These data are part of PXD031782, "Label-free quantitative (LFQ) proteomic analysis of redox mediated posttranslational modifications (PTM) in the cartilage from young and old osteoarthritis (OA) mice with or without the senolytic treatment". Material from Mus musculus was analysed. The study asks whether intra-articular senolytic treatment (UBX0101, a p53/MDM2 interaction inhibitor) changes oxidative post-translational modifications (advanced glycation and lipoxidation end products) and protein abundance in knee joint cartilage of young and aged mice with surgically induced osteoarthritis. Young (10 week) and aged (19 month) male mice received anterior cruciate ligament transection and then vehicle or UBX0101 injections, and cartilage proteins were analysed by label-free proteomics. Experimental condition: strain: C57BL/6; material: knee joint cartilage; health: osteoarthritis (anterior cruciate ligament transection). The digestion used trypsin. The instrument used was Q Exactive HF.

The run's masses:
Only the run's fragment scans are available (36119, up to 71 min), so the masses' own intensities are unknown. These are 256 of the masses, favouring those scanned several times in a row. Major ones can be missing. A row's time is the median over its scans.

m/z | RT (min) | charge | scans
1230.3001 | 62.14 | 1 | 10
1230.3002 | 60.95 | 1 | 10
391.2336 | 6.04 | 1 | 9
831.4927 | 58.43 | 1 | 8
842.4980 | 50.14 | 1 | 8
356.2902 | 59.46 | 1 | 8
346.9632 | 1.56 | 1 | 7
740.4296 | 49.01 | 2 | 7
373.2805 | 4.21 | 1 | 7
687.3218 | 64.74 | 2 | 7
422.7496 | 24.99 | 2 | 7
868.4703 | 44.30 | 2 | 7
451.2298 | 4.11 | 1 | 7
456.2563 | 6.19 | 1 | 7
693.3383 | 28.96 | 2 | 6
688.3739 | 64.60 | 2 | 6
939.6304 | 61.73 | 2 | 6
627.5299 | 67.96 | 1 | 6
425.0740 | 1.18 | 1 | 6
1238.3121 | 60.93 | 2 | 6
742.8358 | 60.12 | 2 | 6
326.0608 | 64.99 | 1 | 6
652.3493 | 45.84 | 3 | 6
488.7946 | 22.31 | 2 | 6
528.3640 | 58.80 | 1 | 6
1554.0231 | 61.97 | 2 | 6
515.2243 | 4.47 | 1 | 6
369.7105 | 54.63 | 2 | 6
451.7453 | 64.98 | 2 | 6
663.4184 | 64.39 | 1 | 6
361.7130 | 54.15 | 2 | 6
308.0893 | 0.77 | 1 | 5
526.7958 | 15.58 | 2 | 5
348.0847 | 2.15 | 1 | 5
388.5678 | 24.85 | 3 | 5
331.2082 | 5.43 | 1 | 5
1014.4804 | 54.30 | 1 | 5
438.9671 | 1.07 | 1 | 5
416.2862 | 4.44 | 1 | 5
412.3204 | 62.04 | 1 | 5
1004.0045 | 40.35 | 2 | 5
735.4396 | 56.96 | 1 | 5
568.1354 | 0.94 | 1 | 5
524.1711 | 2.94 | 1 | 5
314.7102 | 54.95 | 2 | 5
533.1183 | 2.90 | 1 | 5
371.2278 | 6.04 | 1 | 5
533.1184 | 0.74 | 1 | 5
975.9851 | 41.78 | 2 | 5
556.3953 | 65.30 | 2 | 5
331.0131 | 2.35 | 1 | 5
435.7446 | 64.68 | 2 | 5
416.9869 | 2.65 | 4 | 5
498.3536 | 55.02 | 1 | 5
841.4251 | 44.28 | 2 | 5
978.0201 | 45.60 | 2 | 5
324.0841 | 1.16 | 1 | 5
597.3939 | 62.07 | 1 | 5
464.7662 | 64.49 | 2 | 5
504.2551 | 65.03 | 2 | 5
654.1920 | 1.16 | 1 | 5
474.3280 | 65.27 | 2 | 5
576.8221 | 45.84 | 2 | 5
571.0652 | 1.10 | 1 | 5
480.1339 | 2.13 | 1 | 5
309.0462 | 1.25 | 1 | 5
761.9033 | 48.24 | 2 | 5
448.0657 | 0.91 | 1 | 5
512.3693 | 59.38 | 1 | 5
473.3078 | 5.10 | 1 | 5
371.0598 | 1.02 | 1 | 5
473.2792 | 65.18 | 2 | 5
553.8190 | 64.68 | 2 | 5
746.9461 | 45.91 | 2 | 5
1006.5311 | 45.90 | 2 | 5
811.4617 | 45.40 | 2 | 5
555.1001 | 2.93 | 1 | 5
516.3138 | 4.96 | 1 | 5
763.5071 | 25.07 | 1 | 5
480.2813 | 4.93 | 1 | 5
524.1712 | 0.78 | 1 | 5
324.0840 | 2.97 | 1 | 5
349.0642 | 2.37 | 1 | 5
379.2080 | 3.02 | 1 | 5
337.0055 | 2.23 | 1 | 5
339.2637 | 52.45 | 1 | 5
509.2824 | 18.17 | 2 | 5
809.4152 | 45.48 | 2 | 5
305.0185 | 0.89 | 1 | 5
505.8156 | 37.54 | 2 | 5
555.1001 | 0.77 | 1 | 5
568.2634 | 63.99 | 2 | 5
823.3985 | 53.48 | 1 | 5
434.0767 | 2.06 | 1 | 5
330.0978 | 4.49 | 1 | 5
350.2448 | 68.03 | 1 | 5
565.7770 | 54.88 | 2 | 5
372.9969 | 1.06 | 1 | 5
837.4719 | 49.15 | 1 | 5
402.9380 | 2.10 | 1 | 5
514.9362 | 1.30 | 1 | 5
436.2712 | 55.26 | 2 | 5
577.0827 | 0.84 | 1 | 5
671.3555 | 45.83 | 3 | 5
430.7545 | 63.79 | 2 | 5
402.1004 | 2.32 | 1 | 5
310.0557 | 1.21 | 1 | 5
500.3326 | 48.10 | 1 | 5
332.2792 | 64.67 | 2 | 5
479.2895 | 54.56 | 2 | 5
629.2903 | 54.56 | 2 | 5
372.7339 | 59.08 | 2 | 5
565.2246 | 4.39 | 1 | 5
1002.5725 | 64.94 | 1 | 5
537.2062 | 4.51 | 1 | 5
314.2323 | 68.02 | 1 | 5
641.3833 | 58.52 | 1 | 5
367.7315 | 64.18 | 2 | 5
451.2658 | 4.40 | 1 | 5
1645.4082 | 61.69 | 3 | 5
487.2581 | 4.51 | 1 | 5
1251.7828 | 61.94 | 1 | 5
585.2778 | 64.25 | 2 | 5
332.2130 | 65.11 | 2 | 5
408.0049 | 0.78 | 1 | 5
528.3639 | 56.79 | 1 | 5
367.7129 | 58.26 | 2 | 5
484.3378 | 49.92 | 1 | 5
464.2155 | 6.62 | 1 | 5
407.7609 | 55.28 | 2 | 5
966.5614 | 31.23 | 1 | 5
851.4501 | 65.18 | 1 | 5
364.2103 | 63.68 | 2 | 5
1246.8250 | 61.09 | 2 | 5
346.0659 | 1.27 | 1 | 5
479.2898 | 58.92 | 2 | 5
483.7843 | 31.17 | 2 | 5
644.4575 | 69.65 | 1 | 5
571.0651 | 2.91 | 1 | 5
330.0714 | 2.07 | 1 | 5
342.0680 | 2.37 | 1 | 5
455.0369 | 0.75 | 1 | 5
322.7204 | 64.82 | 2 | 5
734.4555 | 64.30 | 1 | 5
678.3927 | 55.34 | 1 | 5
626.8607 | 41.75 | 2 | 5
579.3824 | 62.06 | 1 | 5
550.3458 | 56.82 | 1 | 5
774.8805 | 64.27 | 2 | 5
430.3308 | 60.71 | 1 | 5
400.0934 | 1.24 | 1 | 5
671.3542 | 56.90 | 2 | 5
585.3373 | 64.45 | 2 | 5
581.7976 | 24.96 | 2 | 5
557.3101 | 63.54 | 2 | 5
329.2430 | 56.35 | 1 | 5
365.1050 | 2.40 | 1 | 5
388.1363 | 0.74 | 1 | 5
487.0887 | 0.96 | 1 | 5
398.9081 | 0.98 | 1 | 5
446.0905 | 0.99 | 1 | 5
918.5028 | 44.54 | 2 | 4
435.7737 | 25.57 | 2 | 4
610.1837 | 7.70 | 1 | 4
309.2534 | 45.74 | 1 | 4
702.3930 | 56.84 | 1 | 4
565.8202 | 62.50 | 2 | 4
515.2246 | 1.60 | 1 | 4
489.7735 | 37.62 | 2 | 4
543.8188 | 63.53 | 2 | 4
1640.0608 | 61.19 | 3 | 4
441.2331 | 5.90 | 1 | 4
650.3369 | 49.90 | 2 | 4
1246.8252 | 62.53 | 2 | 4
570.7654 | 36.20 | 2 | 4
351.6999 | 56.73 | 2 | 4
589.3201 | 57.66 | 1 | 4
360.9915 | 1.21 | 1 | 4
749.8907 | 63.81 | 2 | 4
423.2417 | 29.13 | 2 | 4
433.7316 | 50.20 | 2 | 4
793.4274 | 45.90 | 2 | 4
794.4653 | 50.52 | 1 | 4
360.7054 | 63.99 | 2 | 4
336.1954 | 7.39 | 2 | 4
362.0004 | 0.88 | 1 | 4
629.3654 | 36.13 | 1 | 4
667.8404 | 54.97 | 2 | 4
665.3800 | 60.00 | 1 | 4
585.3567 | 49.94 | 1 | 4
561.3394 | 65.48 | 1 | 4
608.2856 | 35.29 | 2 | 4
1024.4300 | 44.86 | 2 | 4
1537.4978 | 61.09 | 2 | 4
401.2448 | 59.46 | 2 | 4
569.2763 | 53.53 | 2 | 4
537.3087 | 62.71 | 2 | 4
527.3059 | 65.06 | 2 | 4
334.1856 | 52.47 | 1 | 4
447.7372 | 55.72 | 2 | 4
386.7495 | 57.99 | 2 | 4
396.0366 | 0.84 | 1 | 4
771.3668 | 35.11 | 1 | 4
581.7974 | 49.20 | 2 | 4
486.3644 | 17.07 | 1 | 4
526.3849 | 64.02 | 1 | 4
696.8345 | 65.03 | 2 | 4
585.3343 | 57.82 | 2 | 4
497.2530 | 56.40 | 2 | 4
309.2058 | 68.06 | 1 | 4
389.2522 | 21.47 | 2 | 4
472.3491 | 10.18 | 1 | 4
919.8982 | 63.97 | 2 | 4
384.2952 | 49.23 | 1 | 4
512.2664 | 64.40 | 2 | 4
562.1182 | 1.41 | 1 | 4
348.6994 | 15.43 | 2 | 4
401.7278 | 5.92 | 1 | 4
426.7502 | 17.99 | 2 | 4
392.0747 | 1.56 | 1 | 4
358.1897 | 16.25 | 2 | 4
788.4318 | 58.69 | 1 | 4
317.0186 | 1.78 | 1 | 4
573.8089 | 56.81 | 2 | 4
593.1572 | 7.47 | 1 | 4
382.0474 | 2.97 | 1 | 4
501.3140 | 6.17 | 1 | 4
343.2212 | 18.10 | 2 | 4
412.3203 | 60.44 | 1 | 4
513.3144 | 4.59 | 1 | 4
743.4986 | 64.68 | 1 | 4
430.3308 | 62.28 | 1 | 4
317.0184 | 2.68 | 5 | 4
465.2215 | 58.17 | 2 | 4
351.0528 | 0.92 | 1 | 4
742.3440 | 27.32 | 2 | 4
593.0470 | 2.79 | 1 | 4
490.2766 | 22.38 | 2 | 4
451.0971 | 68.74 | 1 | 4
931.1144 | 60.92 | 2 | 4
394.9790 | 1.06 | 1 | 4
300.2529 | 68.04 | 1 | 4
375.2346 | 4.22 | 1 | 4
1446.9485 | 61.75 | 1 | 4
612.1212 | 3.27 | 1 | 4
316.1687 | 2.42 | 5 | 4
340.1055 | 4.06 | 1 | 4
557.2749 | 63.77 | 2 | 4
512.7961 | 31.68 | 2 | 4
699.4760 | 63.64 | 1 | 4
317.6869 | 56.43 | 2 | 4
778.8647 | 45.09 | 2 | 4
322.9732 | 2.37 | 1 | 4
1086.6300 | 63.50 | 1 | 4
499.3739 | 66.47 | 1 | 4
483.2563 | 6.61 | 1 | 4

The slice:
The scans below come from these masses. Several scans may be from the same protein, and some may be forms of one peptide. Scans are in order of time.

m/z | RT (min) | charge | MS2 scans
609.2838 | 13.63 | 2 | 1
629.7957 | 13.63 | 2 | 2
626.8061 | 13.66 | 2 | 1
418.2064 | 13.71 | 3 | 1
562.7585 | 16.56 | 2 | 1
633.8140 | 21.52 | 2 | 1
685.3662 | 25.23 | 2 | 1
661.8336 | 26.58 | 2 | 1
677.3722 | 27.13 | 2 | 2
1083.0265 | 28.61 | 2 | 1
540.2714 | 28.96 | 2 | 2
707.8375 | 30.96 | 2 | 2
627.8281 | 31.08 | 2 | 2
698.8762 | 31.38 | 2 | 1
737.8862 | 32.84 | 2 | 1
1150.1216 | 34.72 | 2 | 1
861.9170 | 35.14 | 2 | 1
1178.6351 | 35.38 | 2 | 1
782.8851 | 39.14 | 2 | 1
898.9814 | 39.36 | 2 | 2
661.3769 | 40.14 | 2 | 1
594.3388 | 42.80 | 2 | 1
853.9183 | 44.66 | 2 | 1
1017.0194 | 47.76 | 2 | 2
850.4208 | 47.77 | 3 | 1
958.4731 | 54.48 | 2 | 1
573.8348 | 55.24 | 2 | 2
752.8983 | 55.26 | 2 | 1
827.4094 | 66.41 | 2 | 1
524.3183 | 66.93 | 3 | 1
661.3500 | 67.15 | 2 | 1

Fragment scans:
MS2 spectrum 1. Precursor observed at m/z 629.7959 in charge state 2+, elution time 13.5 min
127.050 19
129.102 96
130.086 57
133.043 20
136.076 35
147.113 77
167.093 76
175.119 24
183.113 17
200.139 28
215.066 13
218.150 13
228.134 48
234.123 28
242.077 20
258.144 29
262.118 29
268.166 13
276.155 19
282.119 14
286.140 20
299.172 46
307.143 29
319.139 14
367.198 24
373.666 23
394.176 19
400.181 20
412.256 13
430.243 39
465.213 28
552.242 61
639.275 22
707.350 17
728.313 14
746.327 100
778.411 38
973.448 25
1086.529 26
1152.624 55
Plausible peptides: {"GDLNIH(+57.02)SASC(+57.02)K": "fairly high, 90%"}
Peaks accounted for: 129.10 (y(1)-H2O), 130.09 (y(1)-NH3), 133.04 (C(cam) immonium), 147.11 (y(1)), 200.14 (internal-LN-CO), 228.13 (internal-LN), 258.14 (a(3)), 282.12 (internal-H(+57.02)S), 286.14 (b(3)), 307.14 (y(2)), 373.67 (y(6)^2), 394.18 (y(3)), 400.18 (b(4)), 465.21 (y(4)), 552.24 (y(5)), 707.35 (b(6)), 728.31 (y(6)-H2O), 746.33 (y(6)), 973.45 (y(8)), 1086.53 (y(9))

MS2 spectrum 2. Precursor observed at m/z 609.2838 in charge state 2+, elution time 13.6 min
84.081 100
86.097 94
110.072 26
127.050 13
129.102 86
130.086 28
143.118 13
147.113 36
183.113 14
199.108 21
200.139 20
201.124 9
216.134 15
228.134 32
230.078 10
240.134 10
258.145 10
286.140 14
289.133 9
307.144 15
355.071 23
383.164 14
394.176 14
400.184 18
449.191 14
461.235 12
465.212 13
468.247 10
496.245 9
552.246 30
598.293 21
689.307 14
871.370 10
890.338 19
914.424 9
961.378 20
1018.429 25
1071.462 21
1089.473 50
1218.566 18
Compared with scan 1, this peptide measures about 41.02 Da lighter. Shared peaks include that scan's b(3), b(4), y(1), y(2), y(3), y(4) and y(5).
Plausible peptides: {"GDLNIH(+15.99)SASC(+57.02)K": "low, 50%", "another sequence or form": "low, 50%"}
Peaks accounted for: 84.08 (K-NH3 immonium), 86.10 (L/I immonium), 110.07 (H immonium), 129.10 (y(1)-H2O), 130.09 (y(1)-NH3), 147.11 (y(1)), 258.15 (a(3)), 286.14 (b(3)), 289.13 (y(2)-H2O), 307.14 (y(2)), 394.18 (y(3)), 400.18 (b(4)), 465.21 (y(4)), 496.25 (b(5)-NH3), 552.25 (y(5)), 914.42 (y(8)-H2O), 1071.46 (b(10))

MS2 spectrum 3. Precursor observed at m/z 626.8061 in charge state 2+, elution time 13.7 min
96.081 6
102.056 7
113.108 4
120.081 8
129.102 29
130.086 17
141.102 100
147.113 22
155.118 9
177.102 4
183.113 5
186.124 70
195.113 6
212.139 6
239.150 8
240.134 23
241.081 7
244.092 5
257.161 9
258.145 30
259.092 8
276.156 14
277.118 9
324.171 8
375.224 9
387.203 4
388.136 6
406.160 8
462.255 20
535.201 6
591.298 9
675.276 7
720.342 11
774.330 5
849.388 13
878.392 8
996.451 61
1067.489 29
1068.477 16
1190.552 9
Plausible peptides: {"(+57.02)-KAFEEESVEK": "fairly high, 90%"}
Peaks accounted for: 102.06 (E immonium), 120.08 (F immonium), 129.10 (y(1)-H2O), 130.09 (y(1)-NH3), 147.11 (y(1)), 186.12 (b(1)), 239.15 (b(2)-H2O), 240.13 (b(2)-NH3), 241.08 (internal-EE-H2O), 257.16 (b(2)), 258.15 (y(2)-H2O), 259.09 (internal-EE), 276.16 (y(2)), 277.12 (internal-FE), 375.22 (y(3)), 387.20 (b(3)-NH3), 388.14 (internal-EEE), 406.16 (internal-FEE), 462.26 (y(4)), 535.20 (internal-FEEE), 591.30 (y(5)), 720.34 (y(6)), 774.33 (b(6)-NH3), 849.39 (y(7)), 878.39 (b(7)), 996.45 (y(8)), 1067.49 (y(9))

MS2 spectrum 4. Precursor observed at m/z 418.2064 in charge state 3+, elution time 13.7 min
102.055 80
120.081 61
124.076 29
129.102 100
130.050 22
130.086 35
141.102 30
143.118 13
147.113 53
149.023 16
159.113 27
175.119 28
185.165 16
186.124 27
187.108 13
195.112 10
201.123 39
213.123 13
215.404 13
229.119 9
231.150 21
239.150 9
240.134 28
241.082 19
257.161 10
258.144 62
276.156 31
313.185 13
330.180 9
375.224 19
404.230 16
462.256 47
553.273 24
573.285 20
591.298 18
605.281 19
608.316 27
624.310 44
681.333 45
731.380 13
Same neutral mass as scan 3, at another charge and at about the same time. Shared peaks include scan 3's b(1), b(2), y(1), y(2), y(3), y(4) and y(5).
Plausible peptides: {"(+57.02)-KAFEEESVEK": "fairly high, 90%"}
Peaks accounted for: 102.06 (E immonium), 120.08 (b(2)-H2O^2), 129.10 (y(1)-H2O), 130.09 (y(1)-NH3), 147.11 (y(1)), 186.12 (b(1)), 239.15 (b(2)-H2O), 240.13 (b(2)-NH3), 257.16 (b(2)), 258.14 (y(2)-H2O), 276.16 (y(2)), 375.22 (y(3)), 404.23 (b(3)), 462.26 (y(4)), 573.29 (y(5)-H2O), 591.30 (y(5))

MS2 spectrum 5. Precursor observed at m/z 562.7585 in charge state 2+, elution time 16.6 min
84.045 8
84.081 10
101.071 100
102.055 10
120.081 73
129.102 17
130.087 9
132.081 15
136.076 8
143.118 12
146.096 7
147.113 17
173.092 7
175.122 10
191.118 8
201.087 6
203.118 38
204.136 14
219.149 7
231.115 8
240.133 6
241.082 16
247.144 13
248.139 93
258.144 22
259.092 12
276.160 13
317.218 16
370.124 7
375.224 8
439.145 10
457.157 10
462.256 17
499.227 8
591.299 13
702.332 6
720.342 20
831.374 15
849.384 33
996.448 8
Compared with scan 4, this peptide measures about 128.09 Da lighter. Shared peaks include that scan's y(1), y(3), y(4) and y(5).
Plausible peptides: {"(+57.02)-AFEEESVEK": "fairly high, 90%"}
Peaks accounted for: 84.05 (E-H2O immonium), 84.08 (K-NH3 immonium), 101.07 (a(1)), 102.06 (E immonium), 120.08 (F immonium), 129.10 (y(1)-H2O), 130.09 (y(1)-NH3), 147.11 (y(1)), 241.08 (internal-EE-H2O), 248.14 (a(2)), 258.14 (y(2)-H2O), 259.09 (internal-EE), 375.22 (y(3)), 462.26 (y(4)), 591.30 (y(5)), 702.33 (y(6)-H2O), 720.34 (y(6)), 831.37 (y(7)-H2O), 849.38 (y(7)), 996.45 (y(8))

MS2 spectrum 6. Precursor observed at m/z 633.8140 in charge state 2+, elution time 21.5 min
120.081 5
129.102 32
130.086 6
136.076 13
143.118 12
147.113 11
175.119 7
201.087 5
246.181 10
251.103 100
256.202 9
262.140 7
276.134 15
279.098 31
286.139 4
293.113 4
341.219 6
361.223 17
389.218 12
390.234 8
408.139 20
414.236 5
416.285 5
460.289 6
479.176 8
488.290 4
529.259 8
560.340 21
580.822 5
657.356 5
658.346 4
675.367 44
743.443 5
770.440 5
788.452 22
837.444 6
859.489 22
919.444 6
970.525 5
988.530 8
Plausible peptides: {"DYEALN(+0.98)GLKDK": "high, 99%"}
Peaks accounted for: 129.10 (y(1)-H2O), 130.09 (y(1)-NH3), 136.08 (Y immonium), 147.11 (y(1)), 201.09 (internal-EA), 251.10 (a(2)), 262.14 (y(2)), 279.10 (b(2)), 286.14 (internal-LN(+0.98)G), 293.11 (internal-YE), 390.23 (y(3)), 408.14 (b(3)), 414.24 (internal-N(+0.98)GLK), 479.18 (b(4)), 560.34 (y(5)), 657.36 (y(6)-H2O), 658.35 (y(6)-NH3), 675.37 (y(6)), 770.44 (y(7)-H2O), 788.45 (y(7)), 859.49 (y(8)), 970.53 (y(9)-H2O), 988.53 (y(9))

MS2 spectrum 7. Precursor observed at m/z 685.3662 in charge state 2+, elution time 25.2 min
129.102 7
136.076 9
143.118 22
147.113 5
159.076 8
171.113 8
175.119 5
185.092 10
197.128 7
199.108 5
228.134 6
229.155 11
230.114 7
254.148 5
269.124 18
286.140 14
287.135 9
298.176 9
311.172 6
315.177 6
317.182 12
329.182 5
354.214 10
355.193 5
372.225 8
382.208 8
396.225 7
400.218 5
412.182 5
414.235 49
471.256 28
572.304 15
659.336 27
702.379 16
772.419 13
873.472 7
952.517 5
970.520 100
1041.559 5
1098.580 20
Plausible peptides: {"TGIGAPTISTGPP(+15.99)GK": "medium, 75%", "another sequence or form": "very low, 25%"}
Peaks accounted for: 129.10 (y(1)-H2O), 143.12 (internal-GI-CO), 147.11 (y(1)), 159.08 (b(2)), 171.11 (internal-GI), 199.11 (internal-PT), 228.13 (internal-GIG), 254.15 (b(3)-H2O), 311.17 (b(4)-H2O), 317.18 (y(3)), 329.18 (b(4)), 372.23 (a(5)), 382.21 (b(5)-H2O), 396.23 (y(4)-H2O), 400.22 (b(5)), 414.24 (y(4)), 471.26 (y(5)), 572.30 (y(6)), 659.34 (y(7)), 772.42 (y(8)), 873.47 (y(9)), 952.52 (y(10)-H2O), 970.52 (y(10)), 1041.56 (y(11)), 1098.58 (y(12))

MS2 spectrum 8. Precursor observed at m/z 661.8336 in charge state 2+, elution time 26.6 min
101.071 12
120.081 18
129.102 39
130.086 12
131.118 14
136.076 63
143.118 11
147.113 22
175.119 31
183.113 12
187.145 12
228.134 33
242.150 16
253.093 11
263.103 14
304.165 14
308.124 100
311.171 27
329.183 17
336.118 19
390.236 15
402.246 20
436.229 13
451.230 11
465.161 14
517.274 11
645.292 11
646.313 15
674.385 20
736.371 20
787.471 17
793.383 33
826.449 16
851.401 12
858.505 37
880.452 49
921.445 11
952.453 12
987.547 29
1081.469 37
Plausible peptides: {"(+57.02)-DYEALNGLKDK": "low, 45%", "D(+57.02)YEALNGLKDK": "very low, 15%", "another sequence or form": "low, 40%"}
Localization is not certain.
Peaks accounted for, assuming the first: 129.10 (y(1)-H2O), 130.09 (y(1)-NH3), 136.08 (Y immonium), 147.11 (y(1)), 228.13 (internal-LN), 308.12 (a(2)), 329.18 (y(6)-NH3^2), 336.12 (b(2)), 390.24 (y(3)), 465.16 (b(3)), 674.39 (y(6)), 787.47 (y(7)), 858.51 (y(8)), 987.55 (y(9))

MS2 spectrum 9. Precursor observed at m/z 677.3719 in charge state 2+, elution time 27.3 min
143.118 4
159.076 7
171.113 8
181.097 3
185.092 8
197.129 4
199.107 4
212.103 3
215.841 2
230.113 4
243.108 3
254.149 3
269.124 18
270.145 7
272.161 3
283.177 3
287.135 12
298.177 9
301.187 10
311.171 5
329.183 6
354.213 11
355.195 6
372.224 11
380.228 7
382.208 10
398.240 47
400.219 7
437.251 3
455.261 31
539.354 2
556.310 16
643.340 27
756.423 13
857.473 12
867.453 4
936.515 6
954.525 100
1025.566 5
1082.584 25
Plausible peptides: {"TGIGAPTISTGPPGK": "high, 99%"}
Peaks accounted for: 143.12 (internal-GI-CO), 159.08 (b(2)), 171.11 (internal-GI), 181.10 (internal-PT-H2O), 199.11 (internal-PT), 254.15 (b(3)-H2O), 270.15 (internal-APT), 272.16 (b(3)), 283.18 (y(3)-H2O), 301.19 (y(3)), 311.17 (b(4)-H2O), 329.18 (b(4)), 372.22 (a(5)), 380.23 (y(4)-H2O), 382.21 (b(5)-H2O), 398.24 (y(4)), 400.22 (b(5)), 455.26 (y(5)), 556.31 (y(6)), 643.34 (y(7)), 756.42 (y(8)), 857.47 (y(9)), 936.52 (y(10)-H2O), 954.53 (y(10)), 1025.57 (y(11)), 1082.58 (y(12))

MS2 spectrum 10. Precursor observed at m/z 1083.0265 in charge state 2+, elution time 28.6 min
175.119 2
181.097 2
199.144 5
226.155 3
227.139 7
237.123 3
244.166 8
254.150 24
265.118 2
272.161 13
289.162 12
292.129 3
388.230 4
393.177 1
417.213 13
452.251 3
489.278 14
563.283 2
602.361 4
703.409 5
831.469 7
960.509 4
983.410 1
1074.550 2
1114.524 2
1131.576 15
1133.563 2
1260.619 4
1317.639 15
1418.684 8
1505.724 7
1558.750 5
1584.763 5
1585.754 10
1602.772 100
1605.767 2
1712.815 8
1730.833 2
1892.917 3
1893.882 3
Plausible peptides: {"(+57.02)-ITYQPSTGEGNEQTITVGGR": "medium, 65%", "another sequence or form": "very low, 35%"}
Peaks accounted for: 175.12 (y(1)), 237.12 (internal-TY-CO), 244.17 (a(2)), 254.15 (b(2)-H2O), 265.12 (internal-TY), 272.16 (b(2)), 289.16 (y(3)), 292.13 (internal-YQ), 388.23 (y(4)), 393.18 (internal-TYQ), 417.21 (b(3)-H2O), 489.28 (y(5)), 563.28 (b(4)), 602.36 (y(6)), 703.41 (y(7)), 831.47 (y(8)), 960.51 (y(9)), 1074.55 (y(10)), 1131.58 (y(11)), 1260.62 (y(12)), 1317.64 (y(13)), 1418.68 (y(14)), 1505.72 (y(15)), 1584.76 (y(16)-H2O), 1585.75 (y(16)-NH3), 1602.77 (y(16)), 1712.82 (y(17)-H2O), 1730.83 (y(17)), 1893.88 (y(18))

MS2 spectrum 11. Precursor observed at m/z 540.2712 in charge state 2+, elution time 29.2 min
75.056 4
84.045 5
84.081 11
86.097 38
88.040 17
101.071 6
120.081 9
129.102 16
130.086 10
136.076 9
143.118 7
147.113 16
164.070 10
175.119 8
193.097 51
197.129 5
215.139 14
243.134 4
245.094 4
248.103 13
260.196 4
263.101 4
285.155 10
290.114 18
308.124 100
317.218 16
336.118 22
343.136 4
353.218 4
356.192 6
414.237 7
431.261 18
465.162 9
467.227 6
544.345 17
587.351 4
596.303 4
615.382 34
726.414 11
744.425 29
Plausible peptides: {"(+57.02)-DYEALNGLK": "medium, 70%", "another sequence or form": "very low, 30%"}
Peaks accounted for: 84.05 (E-H2O immonium), 84.08 (K-NH3 immonium), 86.10 (L/I immonium), 88.04 (D immonium), 129.10 (y(1)-H2O), 130.09 (y(1)-NH3), 136.08 (Y immonium), 147.11 (y(1)), 260.20 (y(2)), 285.16 (internal-LNG), 308.12 (a(2)), 317.22 (y(3)), 336.12 (b(2)), 356.19 (internal-ALNG), 414.24 (y(4)-NH3), 431.26 (y(4)), 465.16 (b(3)), 544.35 (y(5)), 615.38 (y(6)), 726.41 (y(7)-H2O), 744.43 (y(7))

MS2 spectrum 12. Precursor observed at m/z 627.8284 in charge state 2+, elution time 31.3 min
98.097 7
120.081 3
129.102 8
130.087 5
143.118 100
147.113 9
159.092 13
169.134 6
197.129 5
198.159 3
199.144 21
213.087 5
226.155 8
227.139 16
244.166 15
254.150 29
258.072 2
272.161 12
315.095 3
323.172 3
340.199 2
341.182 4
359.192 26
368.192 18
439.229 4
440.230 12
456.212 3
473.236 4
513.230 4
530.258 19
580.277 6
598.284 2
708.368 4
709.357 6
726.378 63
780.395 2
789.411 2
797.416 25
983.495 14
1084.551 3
Plausible peptides: {"(+57.02)-ITWAPVGNPDK": "fairly high, 85%", "another sequence or form": "very low, 15%"}
Peaks accounted for: 129.10 (y(1)-H2O), 130.09 (y(1)-NH3), 143.12 (a(1)), 147.11 (y(1)), 159.09 (W immonium), 169.13 (internal-PV-CO), 197.13 (internal-PV), 213.09 (internal-PD), 244.17 (a(2)), 254.15 (b(2)-H2O), 272.16 (b(2)), 341.18 (y(3)-H2O), 359.19 (y(3)), 368.19 (internal-PVGN), 440.23 (b(3)-H2O), 456.21 (y(4)-NH3), 473.24 (y(4)), 513.23 (y(5)-NH3), 530.26 (y(5)), 580.28 (internal-PVGNPD), 708.37 (y(7)-H2O), 709.36 (y(7)-NH3), 726.38 (y(7)), 780.40 (y(8)-NH3), 797.42 (y(8)), 983.50 (y(9)), 1084.55 (y(10))

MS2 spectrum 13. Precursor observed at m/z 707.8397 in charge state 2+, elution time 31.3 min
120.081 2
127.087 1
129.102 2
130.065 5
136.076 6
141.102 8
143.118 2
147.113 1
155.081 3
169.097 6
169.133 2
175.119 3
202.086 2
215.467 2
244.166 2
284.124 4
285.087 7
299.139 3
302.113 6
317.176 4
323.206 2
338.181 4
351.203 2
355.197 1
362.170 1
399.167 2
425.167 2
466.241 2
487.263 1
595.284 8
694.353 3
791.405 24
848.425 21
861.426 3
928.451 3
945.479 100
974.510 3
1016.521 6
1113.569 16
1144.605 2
Plausible peptides: {"WDPAPGPVQ(+0.98)QYR": "fairly high, 95%"}
Peaks accounted for: 127.09 (internal-PG-CO), 136.08 (Y immonium), 141.10 (internal-PA-CO), 155.08 (internal-PG), 169.10 (internal-PA), 175.12 (y(1)), 284.12 (internal-DPA), 302.11 (b(2)), 338.18 (y(2)), 351.20 (internal-PGPV), 399.17 (b(3)), 466.24 (y(3)), 595.28 (y(4)), 694.35 (y(5)), 791.41 (y(6)), 848.43 (y(7)), 928.45 (y(8)-NH3), 945.48 (y(8)), 1016.52 (y(9)), 1113.57 (y(10))

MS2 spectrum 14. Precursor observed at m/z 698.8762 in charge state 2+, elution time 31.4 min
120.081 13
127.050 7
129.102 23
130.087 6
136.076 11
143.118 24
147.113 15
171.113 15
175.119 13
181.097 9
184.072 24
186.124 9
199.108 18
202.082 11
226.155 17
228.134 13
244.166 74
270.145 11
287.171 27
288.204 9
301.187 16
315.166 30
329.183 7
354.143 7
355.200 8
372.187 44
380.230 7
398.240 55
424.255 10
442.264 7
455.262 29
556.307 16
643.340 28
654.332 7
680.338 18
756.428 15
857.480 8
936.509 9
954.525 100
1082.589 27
Against scan 9, the neutral mass is about 43.01 Da heavier. The peaks in common include scan 9's y(4), y(5), y(6), y(7), y(8), y(9), y(10) and y(12). Shifted by that mass: that scan's b(2) to 202.08, b(3) to 315.17, b(4) to 372.19.
Plausible peptides: {"(+43.01)-TGIGAPTISTGPPGK": "fairly high, 90%"}
Peaks accounted for: 129.10 (y(1)-H2O), 130.09 (y(1)-NH3), 143.12 (internal-GI-CO), 147.11 (y(1)), 171.11 (internal-GI), 181.10 (internal-PT-H2O), 184.07 (b(2)-H2O), 186.12 (y(2)-H2O), 199.11 (internal-PT), 202.08 (b(2)), 228.13 (internal-GIG), 270.15 (internal-APT), 287.17 (a(3)), 301.19 (y(3)), 315.17 (b(3)), 372.19 (b(4)), 380.23 (y(4)-H2O), 398.24 (y(4)), 455.26 (y(5)), 556.31 (y(6)), 643.34 (y(7)), 756.43 (y(8)), 857.48 (y(9)), 936.51 (y(10)-H2O), 954.53 (y(10)), 1082.59 (y(12))

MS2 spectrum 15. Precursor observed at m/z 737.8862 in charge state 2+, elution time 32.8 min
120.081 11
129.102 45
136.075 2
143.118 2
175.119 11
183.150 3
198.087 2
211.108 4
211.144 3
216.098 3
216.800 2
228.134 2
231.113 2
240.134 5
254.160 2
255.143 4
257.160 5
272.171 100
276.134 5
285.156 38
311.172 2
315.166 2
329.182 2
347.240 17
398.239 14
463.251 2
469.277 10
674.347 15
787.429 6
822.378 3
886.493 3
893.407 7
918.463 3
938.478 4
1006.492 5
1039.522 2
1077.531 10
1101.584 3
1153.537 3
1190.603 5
Plausible peptides: {"(+57.02)-VQIALAQYSGDPR": "medium, 75%", "another sequence or form": "very low, 25%"}
Peaks accounted for: 129.10 (a(1)), 136.08 (Y immonium), 175.12 (y(1)), 254.16 (y(2)-H2O), 255.14 (y(2)-NH3), 257.16 (a(2)), 272.17 (y(2)), 285.16 (b(2)), 398.24 (b(3)), 469.28 (b(4)), 822.38 (y(7)), 893.41 (y(8)), 1006.49 (y(9)), 1077.53 (y(10))

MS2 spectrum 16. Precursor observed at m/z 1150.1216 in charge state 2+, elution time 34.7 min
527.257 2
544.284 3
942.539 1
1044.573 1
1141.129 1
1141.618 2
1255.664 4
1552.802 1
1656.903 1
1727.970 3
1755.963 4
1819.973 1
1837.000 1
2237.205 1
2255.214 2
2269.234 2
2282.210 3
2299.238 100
Plausible peptides: {"IVYSPVAGTRPSESIVVPGNTR": "fairly high, 90%"}
Peaks accounted for: 527.26 (y(5)-NH3), 544.28 (y(5)), 942.54 (y(9)), 1044.57 (b(10)), 1141.13 (p-H2O^2), 1141.62 (b(11)), 1255.66 (y(12)), 1552.80 (y(15)-NH3), 1656.90 (b(16)), 1727.97 (a(17)), 1755.96 (b(17)), 1819.97 (y(18)-NH3), 1837.00 (y(18)), 2299.24 (p)

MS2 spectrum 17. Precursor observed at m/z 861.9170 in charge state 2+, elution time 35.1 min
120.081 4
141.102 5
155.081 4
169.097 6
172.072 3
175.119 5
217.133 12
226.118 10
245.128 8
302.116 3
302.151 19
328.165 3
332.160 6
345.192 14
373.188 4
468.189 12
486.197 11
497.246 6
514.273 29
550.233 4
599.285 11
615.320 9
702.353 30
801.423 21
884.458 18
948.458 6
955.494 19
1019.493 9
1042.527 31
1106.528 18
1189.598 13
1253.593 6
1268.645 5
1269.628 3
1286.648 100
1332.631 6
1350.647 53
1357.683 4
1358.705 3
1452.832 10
Plausible peptides: {"FGPAPFSAM(+15.99)VSTPQNR": "low, 50%", "FGPAPFSSMVSTPQNR": "low, 45%"}
More than one sequence is compatible with the scan.
Peaks accounted for, assuming the first: 120.08 (F immonium), 141.10 (internal-PA-CO), 155.08 (internal-GP), 169.10 (internal-PA), 175.12 (y(1)), 217.13 (internal-PF-CO), 226.12 (internal-PQ), 245.13 (internal-PF), 302.15 (b(3)), 332.16 (internal-PFS), 345.19 (a(4)), 373.19 (b(4)), 497.25 (y(4)-NH3), 514.27 (y(4)), 550.23 (internal-PFSAM(+15.99)), 615.32 (y(5)), 702.35 (y(6)), 801.42 (y(7)), 884.46 (y(8)-CH4SO), 948.46 (y(8)), 955.49 (y(9)-CH4SO), 1019.49 (y(9)), 1042.53 (y(10)-CH4SO), 1106.53 (y(10)), 1189.60 (y(11)-CH4SO), 1253.59 (y(11)), 1286.65 (y(12)-CH4SO), 1332.63 (y(12)-H2O), 1350.65 (y(12)), 1357.68 (y(13)-CH4SO)

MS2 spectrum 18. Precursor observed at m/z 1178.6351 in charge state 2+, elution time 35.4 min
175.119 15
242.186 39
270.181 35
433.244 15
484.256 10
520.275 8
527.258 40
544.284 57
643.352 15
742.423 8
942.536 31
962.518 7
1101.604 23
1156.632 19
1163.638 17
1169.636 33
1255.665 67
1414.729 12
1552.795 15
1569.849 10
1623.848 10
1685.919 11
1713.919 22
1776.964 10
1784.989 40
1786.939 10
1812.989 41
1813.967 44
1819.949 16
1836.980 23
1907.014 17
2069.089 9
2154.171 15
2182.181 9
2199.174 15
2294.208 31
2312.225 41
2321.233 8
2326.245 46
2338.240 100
Plausible peptides: {"(+57.02)-IVYSPVAGTRPSESIVVPGNTR": "very low, 35%", "another sequence or form": "medium, 65%"}
Peaks accounted for: 175.12 (y(1)), 242.19 (a(2)), 270.18 (b(2)), 433.24 (b(3)), 520.28 (b(4)), 527.26 (y(5)-NH3), 544.28 (y(5)), 643.35 (y(6)), 742.42 (y(7)), 942.54 (y(9)), 962.52 (y(19)^2), 1101.60 (b(10)), 1169.64 (p-H2O^2), 1255.67 (y(12)), 1414.73 (b(13)), 1552.80 (y(15)-NH3), 1569.85 (y(15)), 1623.85 (y(16)-NH3), 1685.92 (a(16)), 1713.92 (b(16)), 1784.99 (a(17)), 1812.99 (b(17)), 1819.95 (y(18)-NH3), 1836.98 (y(18)), 1907.01 (y(19)-NH3), 2069.09 (y(20)-H2O)

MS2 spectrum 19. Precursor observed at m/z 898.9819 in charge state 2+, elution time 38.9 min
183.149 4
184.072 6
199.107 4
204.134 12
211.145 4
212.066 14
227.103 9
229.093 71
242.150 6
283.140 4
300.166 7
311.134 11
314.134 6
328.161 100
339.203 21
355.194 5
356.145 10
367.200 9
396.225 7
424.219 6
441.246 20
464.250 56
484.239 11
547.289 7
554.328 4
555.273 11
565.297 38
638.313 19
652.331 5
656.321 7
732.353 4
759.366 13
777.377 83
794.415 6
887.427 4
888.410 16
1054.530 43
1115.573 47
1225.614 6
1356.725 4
Plausible peptides: unknown

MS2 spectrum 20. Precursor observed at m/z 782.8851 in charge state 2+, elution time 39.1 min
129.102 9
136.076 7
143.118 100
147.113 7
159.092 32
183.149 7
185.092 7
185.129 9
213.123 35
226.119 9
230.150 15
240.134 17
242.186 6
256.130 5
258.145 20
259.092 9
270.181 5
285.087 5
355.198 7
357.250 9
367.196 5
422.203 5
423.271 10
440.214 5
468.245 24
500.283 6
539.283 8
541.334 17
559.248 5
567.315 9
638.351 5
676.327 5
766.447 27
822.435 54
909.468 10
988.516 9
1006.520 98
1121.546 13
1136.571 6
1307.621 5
Plausible peptides: {"(+57.02)-LSWDPSPSAVTGYK": "medium, 70%", "another sequence or form": "very low, 30%"}
Peaks accounted for: 129.10 (y(1)-H2O), 136.08 (Y immonium), 143.12 (a(1)), 147.11 (y(1)), 159.09 (W immonium), 185.09 (internal-PS), 230.15 (a(2)), 240.13 (b(2)-H2O), 256.13 (internal-PSA), 258.15 (b(2)), 355.20 (internal-PSAV), 367.20 (y(3)), 440.21 (internal-PSPSA), 468.25 (y(4)), 539.28 (internal-PSPSAV), 559.25 (b(4)), 567.32 (y(5)), 638.35 (y(6)), 822.44 (y(8)), 909.47 (y(9)), 988.52 (y(10)-H2O), 1006.52 (y(10)), 1121.55 (y(11)), 1307.62 (y(12))

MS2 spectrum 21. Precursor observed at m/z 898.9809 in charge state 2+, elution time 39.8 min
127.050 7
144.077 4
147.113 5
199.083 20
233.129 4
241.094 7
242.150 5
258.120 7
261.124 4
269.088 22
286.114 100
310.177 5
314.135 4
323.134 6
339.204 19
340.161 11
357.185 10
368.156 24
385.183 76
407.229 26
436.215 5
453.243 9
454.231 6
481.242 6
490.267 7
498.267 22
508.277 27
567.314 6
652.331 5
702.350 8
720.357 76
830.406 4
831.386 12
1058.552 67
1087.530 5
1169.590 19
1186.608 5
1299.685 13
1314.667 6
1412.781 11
Plausible peptides: {"(+57.02)-NNVILQPLQPDTPYK": "medium, 65%", "another sequence or form": "very low, 35%"}
Peaks accounted for: 144.08 (a(1)), 147.11 (y(1)), 233.13 (internal-PY-CO), 242.15 (internal-LQ), 258.12 (a(2)), 261.12 (internal-PY), 269.09 (b(2)-NH3), 286.11 (b(2)), 310.18 (y(2)), 314.14 (internal-PDT), 339.20 (internal-LQP), 357.19 (a(3)), 368.16 (b(3)-NH3), 385.18 (b(3)), 407.23 (y(3)), 454.23 (internal-LQPD), 481.24 (b(4)-NH3), 490.27 (y(4)-H2O), 498.27 (b(4)), 508.28 (y(4)), 652.33 (internal-PLQPDT), 702.35 (y(6)-H2O), 720.36 (y(6)), 830.41 (y(7)-H2O), 831.39 (y(7)-NH3), 1058.55 (y(9)), 1169.59 (y(10)-NH3), 1186.61 (y(10)), 1299.69 (y(11)), 1412.78 (y(12))

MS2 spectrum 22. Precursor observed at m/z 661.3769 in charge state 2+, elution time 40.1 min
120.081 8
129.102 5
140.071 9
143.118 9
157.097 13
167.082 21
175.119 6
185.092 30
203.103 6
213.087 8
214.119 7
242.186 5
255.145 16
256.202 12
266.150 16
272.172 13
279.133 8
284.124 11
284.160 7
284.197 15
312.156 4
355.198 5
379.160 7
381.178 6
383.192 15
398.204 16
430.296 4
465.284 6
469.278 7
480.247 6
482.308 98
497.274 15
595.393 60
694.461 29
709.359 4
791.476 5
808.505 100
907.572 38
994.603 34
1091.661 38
Plausible peptides: {"ETPSVNVIPLPR": "high, 99%"}
Peaks accounted for: 157.10 (internal-PS-CO), 167.08 (internal-PS-H2O), 175.12 (y(1)), 185.09 (internal-PS), 203.10 (a(2)), 213.09 (b(2)-H2O), 214.12 (internal-VN), 255.15 (y(2)-NH3), 266.15 (internal-PSV-H2O), 272.17 (y(2)), 284.16 (internal-PSV), 398.20 (internal-PSVN), 465.28 (y(4)-NH3), 482.31 (y(4)), 497.27 (internal-PSVNV), 595.39 (y(5)), 694.46 (y(6)), 791.48 (y(7)-NH3), 808.51 (y(7)), 907.57 (y(8)), 994.60 (y(9)), 1091.66 (y(10))

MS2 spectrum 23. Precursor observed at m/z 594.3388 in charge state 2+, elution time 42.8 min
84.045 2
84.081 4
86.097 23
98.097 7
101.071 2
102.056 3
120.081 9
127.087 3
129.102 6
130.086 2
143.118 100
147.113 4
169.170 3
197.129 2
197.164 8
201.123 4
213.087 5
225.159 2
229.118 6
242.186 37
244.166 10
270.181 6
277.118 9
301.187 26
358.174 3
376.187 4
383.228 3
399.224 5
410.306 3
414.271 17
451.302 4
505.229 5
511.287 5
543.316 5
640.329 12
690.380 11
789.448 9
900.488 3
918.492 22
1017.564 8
Plausible peptides: {"(+57.02)-IVEVFEIGPK": "fairly high, 85%", "another sequence or form": "very low, 15%"}
Peaks accounted for: 84.05 (E-H2O immonium), 84.08 (K-NH3 immonium), 86.10 (L/I immonium), 102.06 (E immonium), 120.08 (F immonium), 129.10 (y(1)-H2O), 130.09 (y(1)-NH3), 143.12 (a(1)), 147.11 (y(1)), 201.12 (internal-VE-CO), 229.12 (internal-VE), 242.19 (a(2)), 244.17 (y(2)), 270.18 (b(2)), 277.12 (internal-FE), 301.19 (y(3)), 358.17 (internal-EVF-H2O), 376.19 (internal-EVF), 399.22 (b(3)), 414.27 (y(4)), 505.23 (internal-EVFE), 543.32 (y(5)), 690.38 (y(6)), 789.45 (y(7)), 900.49 (y(8)-H2O), 918.49 (y(8)), 1017.56 (y(9))

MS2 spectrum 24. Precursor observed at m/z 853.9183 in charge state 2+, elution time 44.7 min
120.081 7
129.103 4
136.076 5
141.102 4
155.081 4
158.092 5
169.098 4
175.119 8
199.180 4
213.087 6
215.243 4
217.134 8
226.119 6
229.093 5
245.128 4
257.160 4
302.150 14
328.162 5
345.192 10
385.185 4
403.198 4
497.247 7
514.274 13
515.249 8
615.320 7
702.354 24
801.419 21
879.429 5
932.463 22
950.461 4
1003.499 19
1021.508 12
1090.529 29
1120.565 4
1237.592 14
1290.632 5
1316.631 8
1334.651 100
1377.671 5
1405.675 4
Plausible peptides: {"FGPAPFSAMVSTPQNR": "high, 99%"}
Peaks accounted for: 120.08 (F immonium), 141.10 (internal-PA-CO), 155.08 (internal-GP), 158.09 (y(1)-NH3), 169.10 (internal-PA), 175.12 (y(1)), 217.13 (internal-PF-CO), 226.12 (internal-PQ), 245.13 (internal-PF), 302.15 (b(3)), 403.20 (internal-APFS), 497.25 (y(4)-NH3), 514.27 (y(4)), 615.32 (y(5)), 702.35 (y(6)), 801.42 (y(7)), 932.46 (y(8)), 1003.50 (y(9)), 1090.53 (y(10)), 1237.59 (y(11)), 1316.63 (y(12)-H2O), 1334.65 (y(12)), 1405.68 (y(13))

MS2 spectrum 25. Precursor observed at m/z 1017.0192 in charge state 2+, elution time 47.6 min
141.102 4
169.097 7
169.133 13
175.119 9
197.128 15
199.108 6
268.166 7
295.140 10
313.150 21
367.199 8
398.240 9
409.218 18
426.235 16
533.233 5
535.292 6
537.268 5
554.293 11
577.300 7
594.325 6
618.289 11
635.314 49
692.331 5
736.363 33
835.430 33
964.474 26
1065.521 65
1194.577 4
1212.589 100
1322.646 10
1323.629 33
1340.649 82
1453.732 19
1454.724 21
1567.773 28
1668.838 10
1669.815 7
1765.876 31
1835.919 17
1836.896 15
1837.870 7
Plausible peptides: {"VPAPTNLQFTEVTPESFR": "high, 99%"}
Peaks accounted for: 141.10 (internal-PA-CO), 169.10 (internal-PA), 169.13 (a(2)), 175.12 (y(1)), 197.13 (b(2)), 199.11 (internal-PT), 268.17 (b(3)), 295.14 (internal-PTN-H2O), 313.15 (internal-PTN), 367.20 (internal-PAPT), 409.22 (y(3)), 426.24 (internal-PTNL), 554.29 (internal-PTNLQ), 594.33 (internal-PAPTNL), 618.29 (y(5)-NH3), 635.31 (y(5)), 736.36 (y(6)), 835.43 (y(7)), 964.47 (y(8)), 1065.52 (y(9)), 1194.58 (y(10)-H2O), 1212.59 (y(10)), 1322.65 (y(11)-H2O), 1323.63 (y(11)-NH3), 1340.65 (y(11)), 1453.73 (y(12)), 1454.72 (y(12) isotope), 1567.77 (y(13)), 1765.88 (y(15)), 1836.90 (y(16))

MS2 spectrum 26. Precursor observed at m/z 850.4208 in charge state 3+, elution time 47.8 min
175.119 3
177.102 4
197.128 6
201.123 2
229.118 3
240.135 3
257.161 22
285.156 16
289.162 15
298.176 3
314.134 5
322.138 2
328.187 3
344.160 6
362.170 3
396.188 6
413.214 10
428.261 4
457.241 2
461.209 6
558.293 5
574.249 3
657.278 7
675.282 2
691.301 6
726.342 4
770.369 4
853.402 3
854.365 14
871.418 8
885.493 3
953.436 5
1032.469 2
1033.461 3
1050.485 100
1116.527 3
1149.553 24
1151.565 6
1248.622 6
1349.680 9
Plausible peptides: {"(+57.02)-NLQPDTPYTITVVPVYTEGDGGR": "medium, 70%", "another sequence or form": "very low, 30%"}
Peaks accounted for: 175.12 (y(1)), 197.13 (internal-VP), 201.12 (internal-TV), 257.16 (a(2)), 285.16 (b(2)), 289.16 (y(3)), 314.13 (internal-PDT), 344.16 (internal-TPY-H2O), 362.17 (internal-TPY), 396.19 (b(3)-NH3), 413.21 (b(3)), 461.21 (y(5)), 574.25 (internal-PDTPY), 691.30 (y(7)), 726.34 (b(6)), 854.37 (y(8)), 953.44 (y(9)), 1032.47 (y(10)-H2O), 1033.46 (y(10)-NH3), 1050.49 (y(10)), 1149.55 (y(11)), 1248.62 (y(12)), 1349.68 (y(13))

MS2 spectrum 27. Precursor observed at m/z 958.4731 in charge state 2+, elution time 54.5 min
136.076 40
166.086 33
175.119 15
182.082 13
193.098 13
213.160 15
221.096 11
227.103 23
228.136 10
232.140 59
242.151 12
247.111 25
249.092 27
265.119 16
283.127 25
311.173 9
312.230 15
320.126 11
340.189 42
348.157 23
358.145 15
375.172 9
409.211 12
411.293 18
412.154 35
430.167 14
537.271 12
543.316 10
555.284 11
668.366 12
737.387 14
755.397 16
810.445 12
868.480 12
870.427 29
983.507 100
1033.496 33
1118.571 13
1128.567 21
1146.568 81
Plausible peptides: {"IPELSQSLDYIQVM(+15.99)TY": "high, 99%"}
Peaks accounted for: 136.08 (Y immonium), 182.08 (y(1)), 221.10 (internal-M(+15.99)T-CO), 227.10 (internal-PE), 228.14 (internal-QV), 242.15 (internal-IQ), 247.11 (internal-VM(+15.99)), 249.09 (internal-M(+15.99)T), 265.12 (y(2)-H2O), 283.13 (y(2)), 340.19 (b(3)), 375.17 (internal-QVM(+15.99)), 412.15 (y(3)-H2O), 430.17 (y(3)), 668.37 (b(6)), 737.39 (b(7)-H2O), 755.40 (b(7)), 868.48 (b(8)), 983.51 (b(9)), 1118.57 (a(10)), 1128.57 (b(10)-H2O), 1146.57 (b(10))

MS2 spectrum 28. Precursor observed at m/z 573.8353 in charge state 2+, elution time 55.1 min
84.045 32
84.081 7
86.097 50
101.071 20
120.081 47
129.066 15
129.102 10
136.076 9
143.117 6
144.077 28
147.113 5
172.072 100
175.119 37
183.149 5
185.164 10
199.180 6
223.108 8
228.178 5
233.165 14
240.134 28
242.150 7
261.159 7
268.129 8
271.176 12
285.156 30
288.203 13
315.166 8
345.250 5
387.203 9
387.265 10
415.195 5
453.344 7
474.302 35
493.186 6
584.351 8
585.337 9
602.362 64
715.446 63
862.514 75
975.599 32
Plausible peptides: {"(+43.01)-QIFIQSVIR": "fairly high, 85%", "another sequence or form": "very low, 15%"}
Peaks accounted for: 84.05 (Q-NH3 immonium), 86.10 (L/I immonium), 101.07 (Q immonium), 120.08 (F immonium), 144.08 (a(1)), 172.07 (b(1)), 175.12 (y(1)), 233.17 (internal-IF-CO), 242.15 (internal-IQ), 261.16 (internal-IF), 268.13 (b(2)-NH3), 271.18 (y(2)-NH3), 285.16 (b(2)), 288.20 (y(2)), 315.17 (internal-QSV), 415.20 (b(3)-NH3), 474.30 (y(4)), 584.35 (y(5)-H2O), 585.34 (y(5)-NH3), 602.36 (y(5)), 715.45 (y(6)), 862.51 (y(7)), 975.60 (y(8))

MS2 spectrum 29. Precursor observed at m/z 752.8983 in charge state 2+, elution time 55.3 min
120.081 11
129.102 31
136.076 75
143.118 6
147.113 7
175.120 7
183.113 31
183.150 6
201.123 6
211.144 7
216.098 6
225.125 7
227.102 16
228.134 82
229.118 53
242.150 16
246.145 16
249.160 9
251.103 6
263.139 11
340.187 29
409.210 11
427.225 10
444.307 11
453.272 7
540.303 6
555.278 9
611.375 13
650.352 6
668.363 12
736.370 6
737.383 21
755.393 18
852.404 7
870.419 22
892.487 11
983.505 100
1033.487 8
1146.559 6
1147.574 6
Compared with scan 27, this peptide measures about 411.15 Da lighter. Recurring here: scan 27's b(3), b(6), b(7), b(9) and b(10).
Plausible peptides: {"IPELSQSLDYIQV": "high, 99%"}
Peaks accounted for: 136.08 (Y immonium), 183.11 (internal-LS-H2O), 183.15 (a(2)), 201.12 (internal-LS), 211.14 (b(2)), 216.10 (internal-SQ), 227.10 (internal-PE), 228.13 (y(2)-H2O), 229.12 (y(2)-NH3), 242.15 (internal-IQ), 246.15 (y(2)), 340.19 (b(3)), 453.27 (b(4)), 540.30 (b(5)), 555.28 (internal-PELSQ), 650.35 (b(6)-H2O), 668.36 (b(6)), 737.38 (b(7)-H2O), 755.39 (b(7)), 983.51 (b(9)), 1146.56 (b(10))

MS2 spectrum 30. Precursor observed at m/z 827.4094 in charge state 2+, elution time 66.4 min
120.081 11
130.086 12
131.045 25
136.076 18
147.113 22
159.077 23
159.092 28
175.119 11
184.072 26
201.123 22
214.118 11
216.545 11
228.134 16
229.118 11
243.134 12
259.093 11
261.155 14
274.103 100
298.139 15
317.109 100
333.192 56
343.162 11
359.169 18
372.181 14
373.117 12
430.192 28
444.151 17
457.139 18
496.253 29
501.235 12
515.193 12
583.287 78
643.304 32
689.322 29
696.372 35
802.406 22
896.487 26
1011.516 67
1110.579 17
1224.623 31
Plausible peptides: {"(+43.01)-SADLNVDSIISYWK": "fairly high, 85%", "another sequence or form": "very low, 15%"}
Peaks accounted for: 130.09 (y(1)-NH3), 131.05 (b(1)), 136.08 (Y immonium), 147.11 (y(1)), 159.09 (W immonium), 184.07 (b(2)-H2O), 201.12 (internal-SI), 214.12 (internal-NV), 228.13 (internal-LN), 229.12 (internal-DL), 317.11 (b(3)), 333.19 (y(2)), 343.16 (internal-DLN), 430.19 (b(4)), 496.25 (y(3)), 583.29 (y(4)), 643.30 (b(6)), 696.37 (y(5)), 896.49 (y(7)), 1011.52 (y(8)), 1110.58 (y(9)), 1224.62 (y(10))

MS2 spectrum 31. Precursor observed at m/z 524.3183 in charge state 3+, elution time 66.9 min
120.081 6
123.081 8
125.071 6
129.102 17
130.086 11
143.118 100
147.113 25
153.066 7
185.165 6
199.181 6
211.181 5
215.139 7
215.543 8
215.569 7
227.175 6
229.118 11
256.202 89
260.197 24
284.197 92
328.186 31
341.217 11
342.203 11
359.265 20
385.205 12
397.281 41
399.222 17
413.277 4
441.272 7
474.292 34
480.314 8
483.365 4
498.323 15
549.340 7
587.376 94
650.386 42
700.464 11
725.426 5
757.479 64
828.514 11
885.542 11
Plausible peptides: {"(+57.02)-LLLTSTGAGIIDVIK": "medium, 75%", "another sequence or form": "very low, 25%"}
Peaks accounted for: 129.10 (y(1)-H2O), 130.09 (y(1)-NH3), 143.12 (a(1)), 147.11 (y(1)), 199.18 (internal-LL-CO), 215.14 (internal-LT), 227.18 (internal-LL), 229.12 (internal-ID), 256.20 (a(2)), 260.20 (y(2)), 284.20 (b(2)), 328.19 (internal-IDV), 342.20 (internal-IID), 359.27 (y(3)), 397.28 (b(3)), 399.22 (internal-GIID), 441.27 (internal-IIDV), 474.29 (y(4)), 480.31 (b(4)-H2O), 498.32 (b(4)), 587.38 (y(5)), 700.46 (y(6)), 725.43 (b(7)-H2O), 757.48 (y(7)), 828.51 (y(8)), 885.54 (y(9))

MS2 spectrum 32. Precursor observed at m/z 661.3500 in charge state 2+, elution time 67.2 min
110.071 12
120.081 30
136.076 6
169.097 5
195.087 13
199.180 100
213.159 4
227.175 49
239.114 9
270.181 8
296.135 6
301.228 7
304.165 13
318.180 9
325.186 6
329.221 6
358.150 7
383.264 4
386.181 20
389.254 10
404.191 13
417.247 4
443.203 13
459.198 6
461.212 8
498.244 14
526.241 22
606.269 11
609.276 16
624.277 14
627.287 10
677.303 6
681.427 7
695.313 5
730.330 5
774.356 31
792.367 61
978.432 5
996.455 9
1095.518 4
Plausible peptides: {"LIVGFPAYGHTF": "high, 99%"}
Peaks accounted for: 110.07 (H immonium), 120.08 (F immonium), 136.08 (Y immonium), 169.10 (internal-PA), 195.09 (internal-GH), 199.18 (a(2)), 213.16 (internal-IV), 227.18 (b(2)), 239.11 (internal-HT), 270.18 (internal-IVG), 296.14 (internal-GHT), 304.17 (internal-VGF), 358.15 (internal-YGH), 383.26 (b(4)), 386.18 (y(3)-H2O), 404.19 (y(3)), 417.25 (internal-IVGF), 443.20 (y(4)-H2O), 459.20 (internal-YGHT), 461.21 (y(4)), 526.24 (internal-PAYGH), 606.27 (y(5)-H2O), 624.28 (y(5)), 627.29 (internal-PAYGHT), 677.30 (y(6)-H2O), 695.31 (y(6)), 774.36 (y(7)-H2O), 792.37 (y(7)), 996.46 (y(9)), 1095.52 (y(10))

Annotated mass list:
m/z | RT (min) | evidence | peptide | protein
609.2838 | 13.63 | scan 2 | GDLNIH(+15.99)SASC(+57.02)K (uncertain) | Chil3, if the peptide is right
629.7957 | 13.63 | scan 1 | GDLNIH(+57.02)SASC(+57.02)K | Chil3
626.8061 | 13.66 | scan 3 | (+57.02)-KAFEEESVEK | Chil3
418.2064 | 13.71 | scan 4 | (+57.02)-KAFEEESVEK | Chil3
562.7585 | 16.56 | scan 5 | (+57.02)-AFEEESVEK | Chil3
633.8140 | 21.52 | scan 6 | DYEALN(+0.98)GLKDK | Chil3
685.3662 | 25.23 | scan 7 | TGIGAPTISTGPP(+15.99)GK (uncertain) | Chil3, if the peptide is right
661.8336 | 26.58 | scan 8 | (+57.02)-DYEALNGLKDK (only a guess) | Chil3, if the peptide is right
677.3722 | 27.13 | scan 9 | TGIGAPTISTGPPGK | Chil3
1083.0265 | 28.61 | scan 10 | (+57.02)-ITYQPSTGEGNEQTITVGGR (uncertain) | Col12a1, if the peptide is right
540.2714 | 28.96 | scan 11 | (+57.02)-DYEALNGLK (uncertain) | Chil3 (or a close relative), if the peptide is right
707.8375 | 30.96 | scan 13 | WDPAPGPVQ(+0.98)QYR | Col12a1
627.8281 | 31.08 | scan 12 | (+57.02)-ITWAPVGNPDK | Col12a1
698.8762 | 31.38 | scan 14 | (+43.01)-TGIGAPTISTGPPGK | Chil3
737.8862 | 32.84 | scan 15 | (+57.02)-VQIALAQYSGDPR (uncertain) | Col12a1, if the peptide is right
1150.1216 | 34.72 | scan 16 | IVYSPVAGTRPSESIVVPGNTR | Col12a1
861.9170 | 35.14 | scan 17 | FGPAPFSAM(+15.99)VSTPQNR (uncertain) | Chil3, if the peptide is right
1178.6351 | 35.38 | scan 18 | (+57.02)-IVYSPVAGTRPSESIVVPGNTR (only a guess) | Col12a1, if the peptide is right
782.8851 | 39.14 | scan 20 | (+57.02)-LSWDPSPSAVTGYK (uncertain) | Col12a1, if the peptide is right
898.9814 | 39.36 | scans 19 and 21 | (+57.02)-NNVILQPLQPDTPYK (uncertain) | Col12a1, if the peptide is right
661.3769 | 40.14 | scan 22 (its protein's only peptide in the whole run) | ETPSVNVIPLPR | Mcpt4 (rests on one peptide)
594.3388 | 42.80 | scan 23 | (+57.02)-IVEVFEIGPK | Col12a1
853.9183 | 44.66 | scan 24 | FGPAPFSAMVSTPQNR | Chil3
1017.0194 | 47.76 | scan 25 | VPAPTNLQFTEVTPESFR | Col12a1
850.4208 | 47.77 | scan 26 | (+57.02)-NLQPDTPYTITVVPVYTEGDGGR (uncertain) | Col12a1, if the peptide is right
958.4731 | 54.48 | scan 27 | IPELSQSLDYIQVM(+15.99)TY | Chil3 (or a close relative)
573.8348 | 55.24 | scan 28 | (+43.01)-QIFIQSVIR | Chil3
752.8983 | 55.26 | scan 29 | IPELSQSLDYIQV | Chil3 (or a close relative)
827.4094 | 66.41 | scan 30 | (+43.01)-SADLNVDSIISYWK | Chil3
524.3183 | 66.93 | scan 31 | (+57.02)-LLLTSTGAGIIDVIK (uncertain) | Chil3, if the peptide is right
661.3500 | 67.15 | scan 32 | LIVGFPAYGHTF | Chil3 (or a close relative)

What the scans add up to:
- Scans 1, 3, 4, 5, 6, 9, 14, 24, 27, 28, 29, 30 and 32: 11 peptides of Chitinase-like protein 3 (Chil3, O35744). These scans cover residues 76-86, 101-125, 164-173, 197-212, 238-251, 260-271, 279-293 and 385-395 of its 398 residues. 3 of the peptides could also come from a close relative. Scans 2, 7, 8, 11, 17 and 31 may belong here too.
- Scans 12, 13, 16, 23 and 25: 5 peptides of Collagen alpha-1(XII) chain (Col12a1, Q60847). These scans cover residues 1225-1234, 1655-1672, 1687-1697 and 1956-1989 of its 3120 residues. Scans 10, 15, 18, 20, 21 and 26 may belong here too.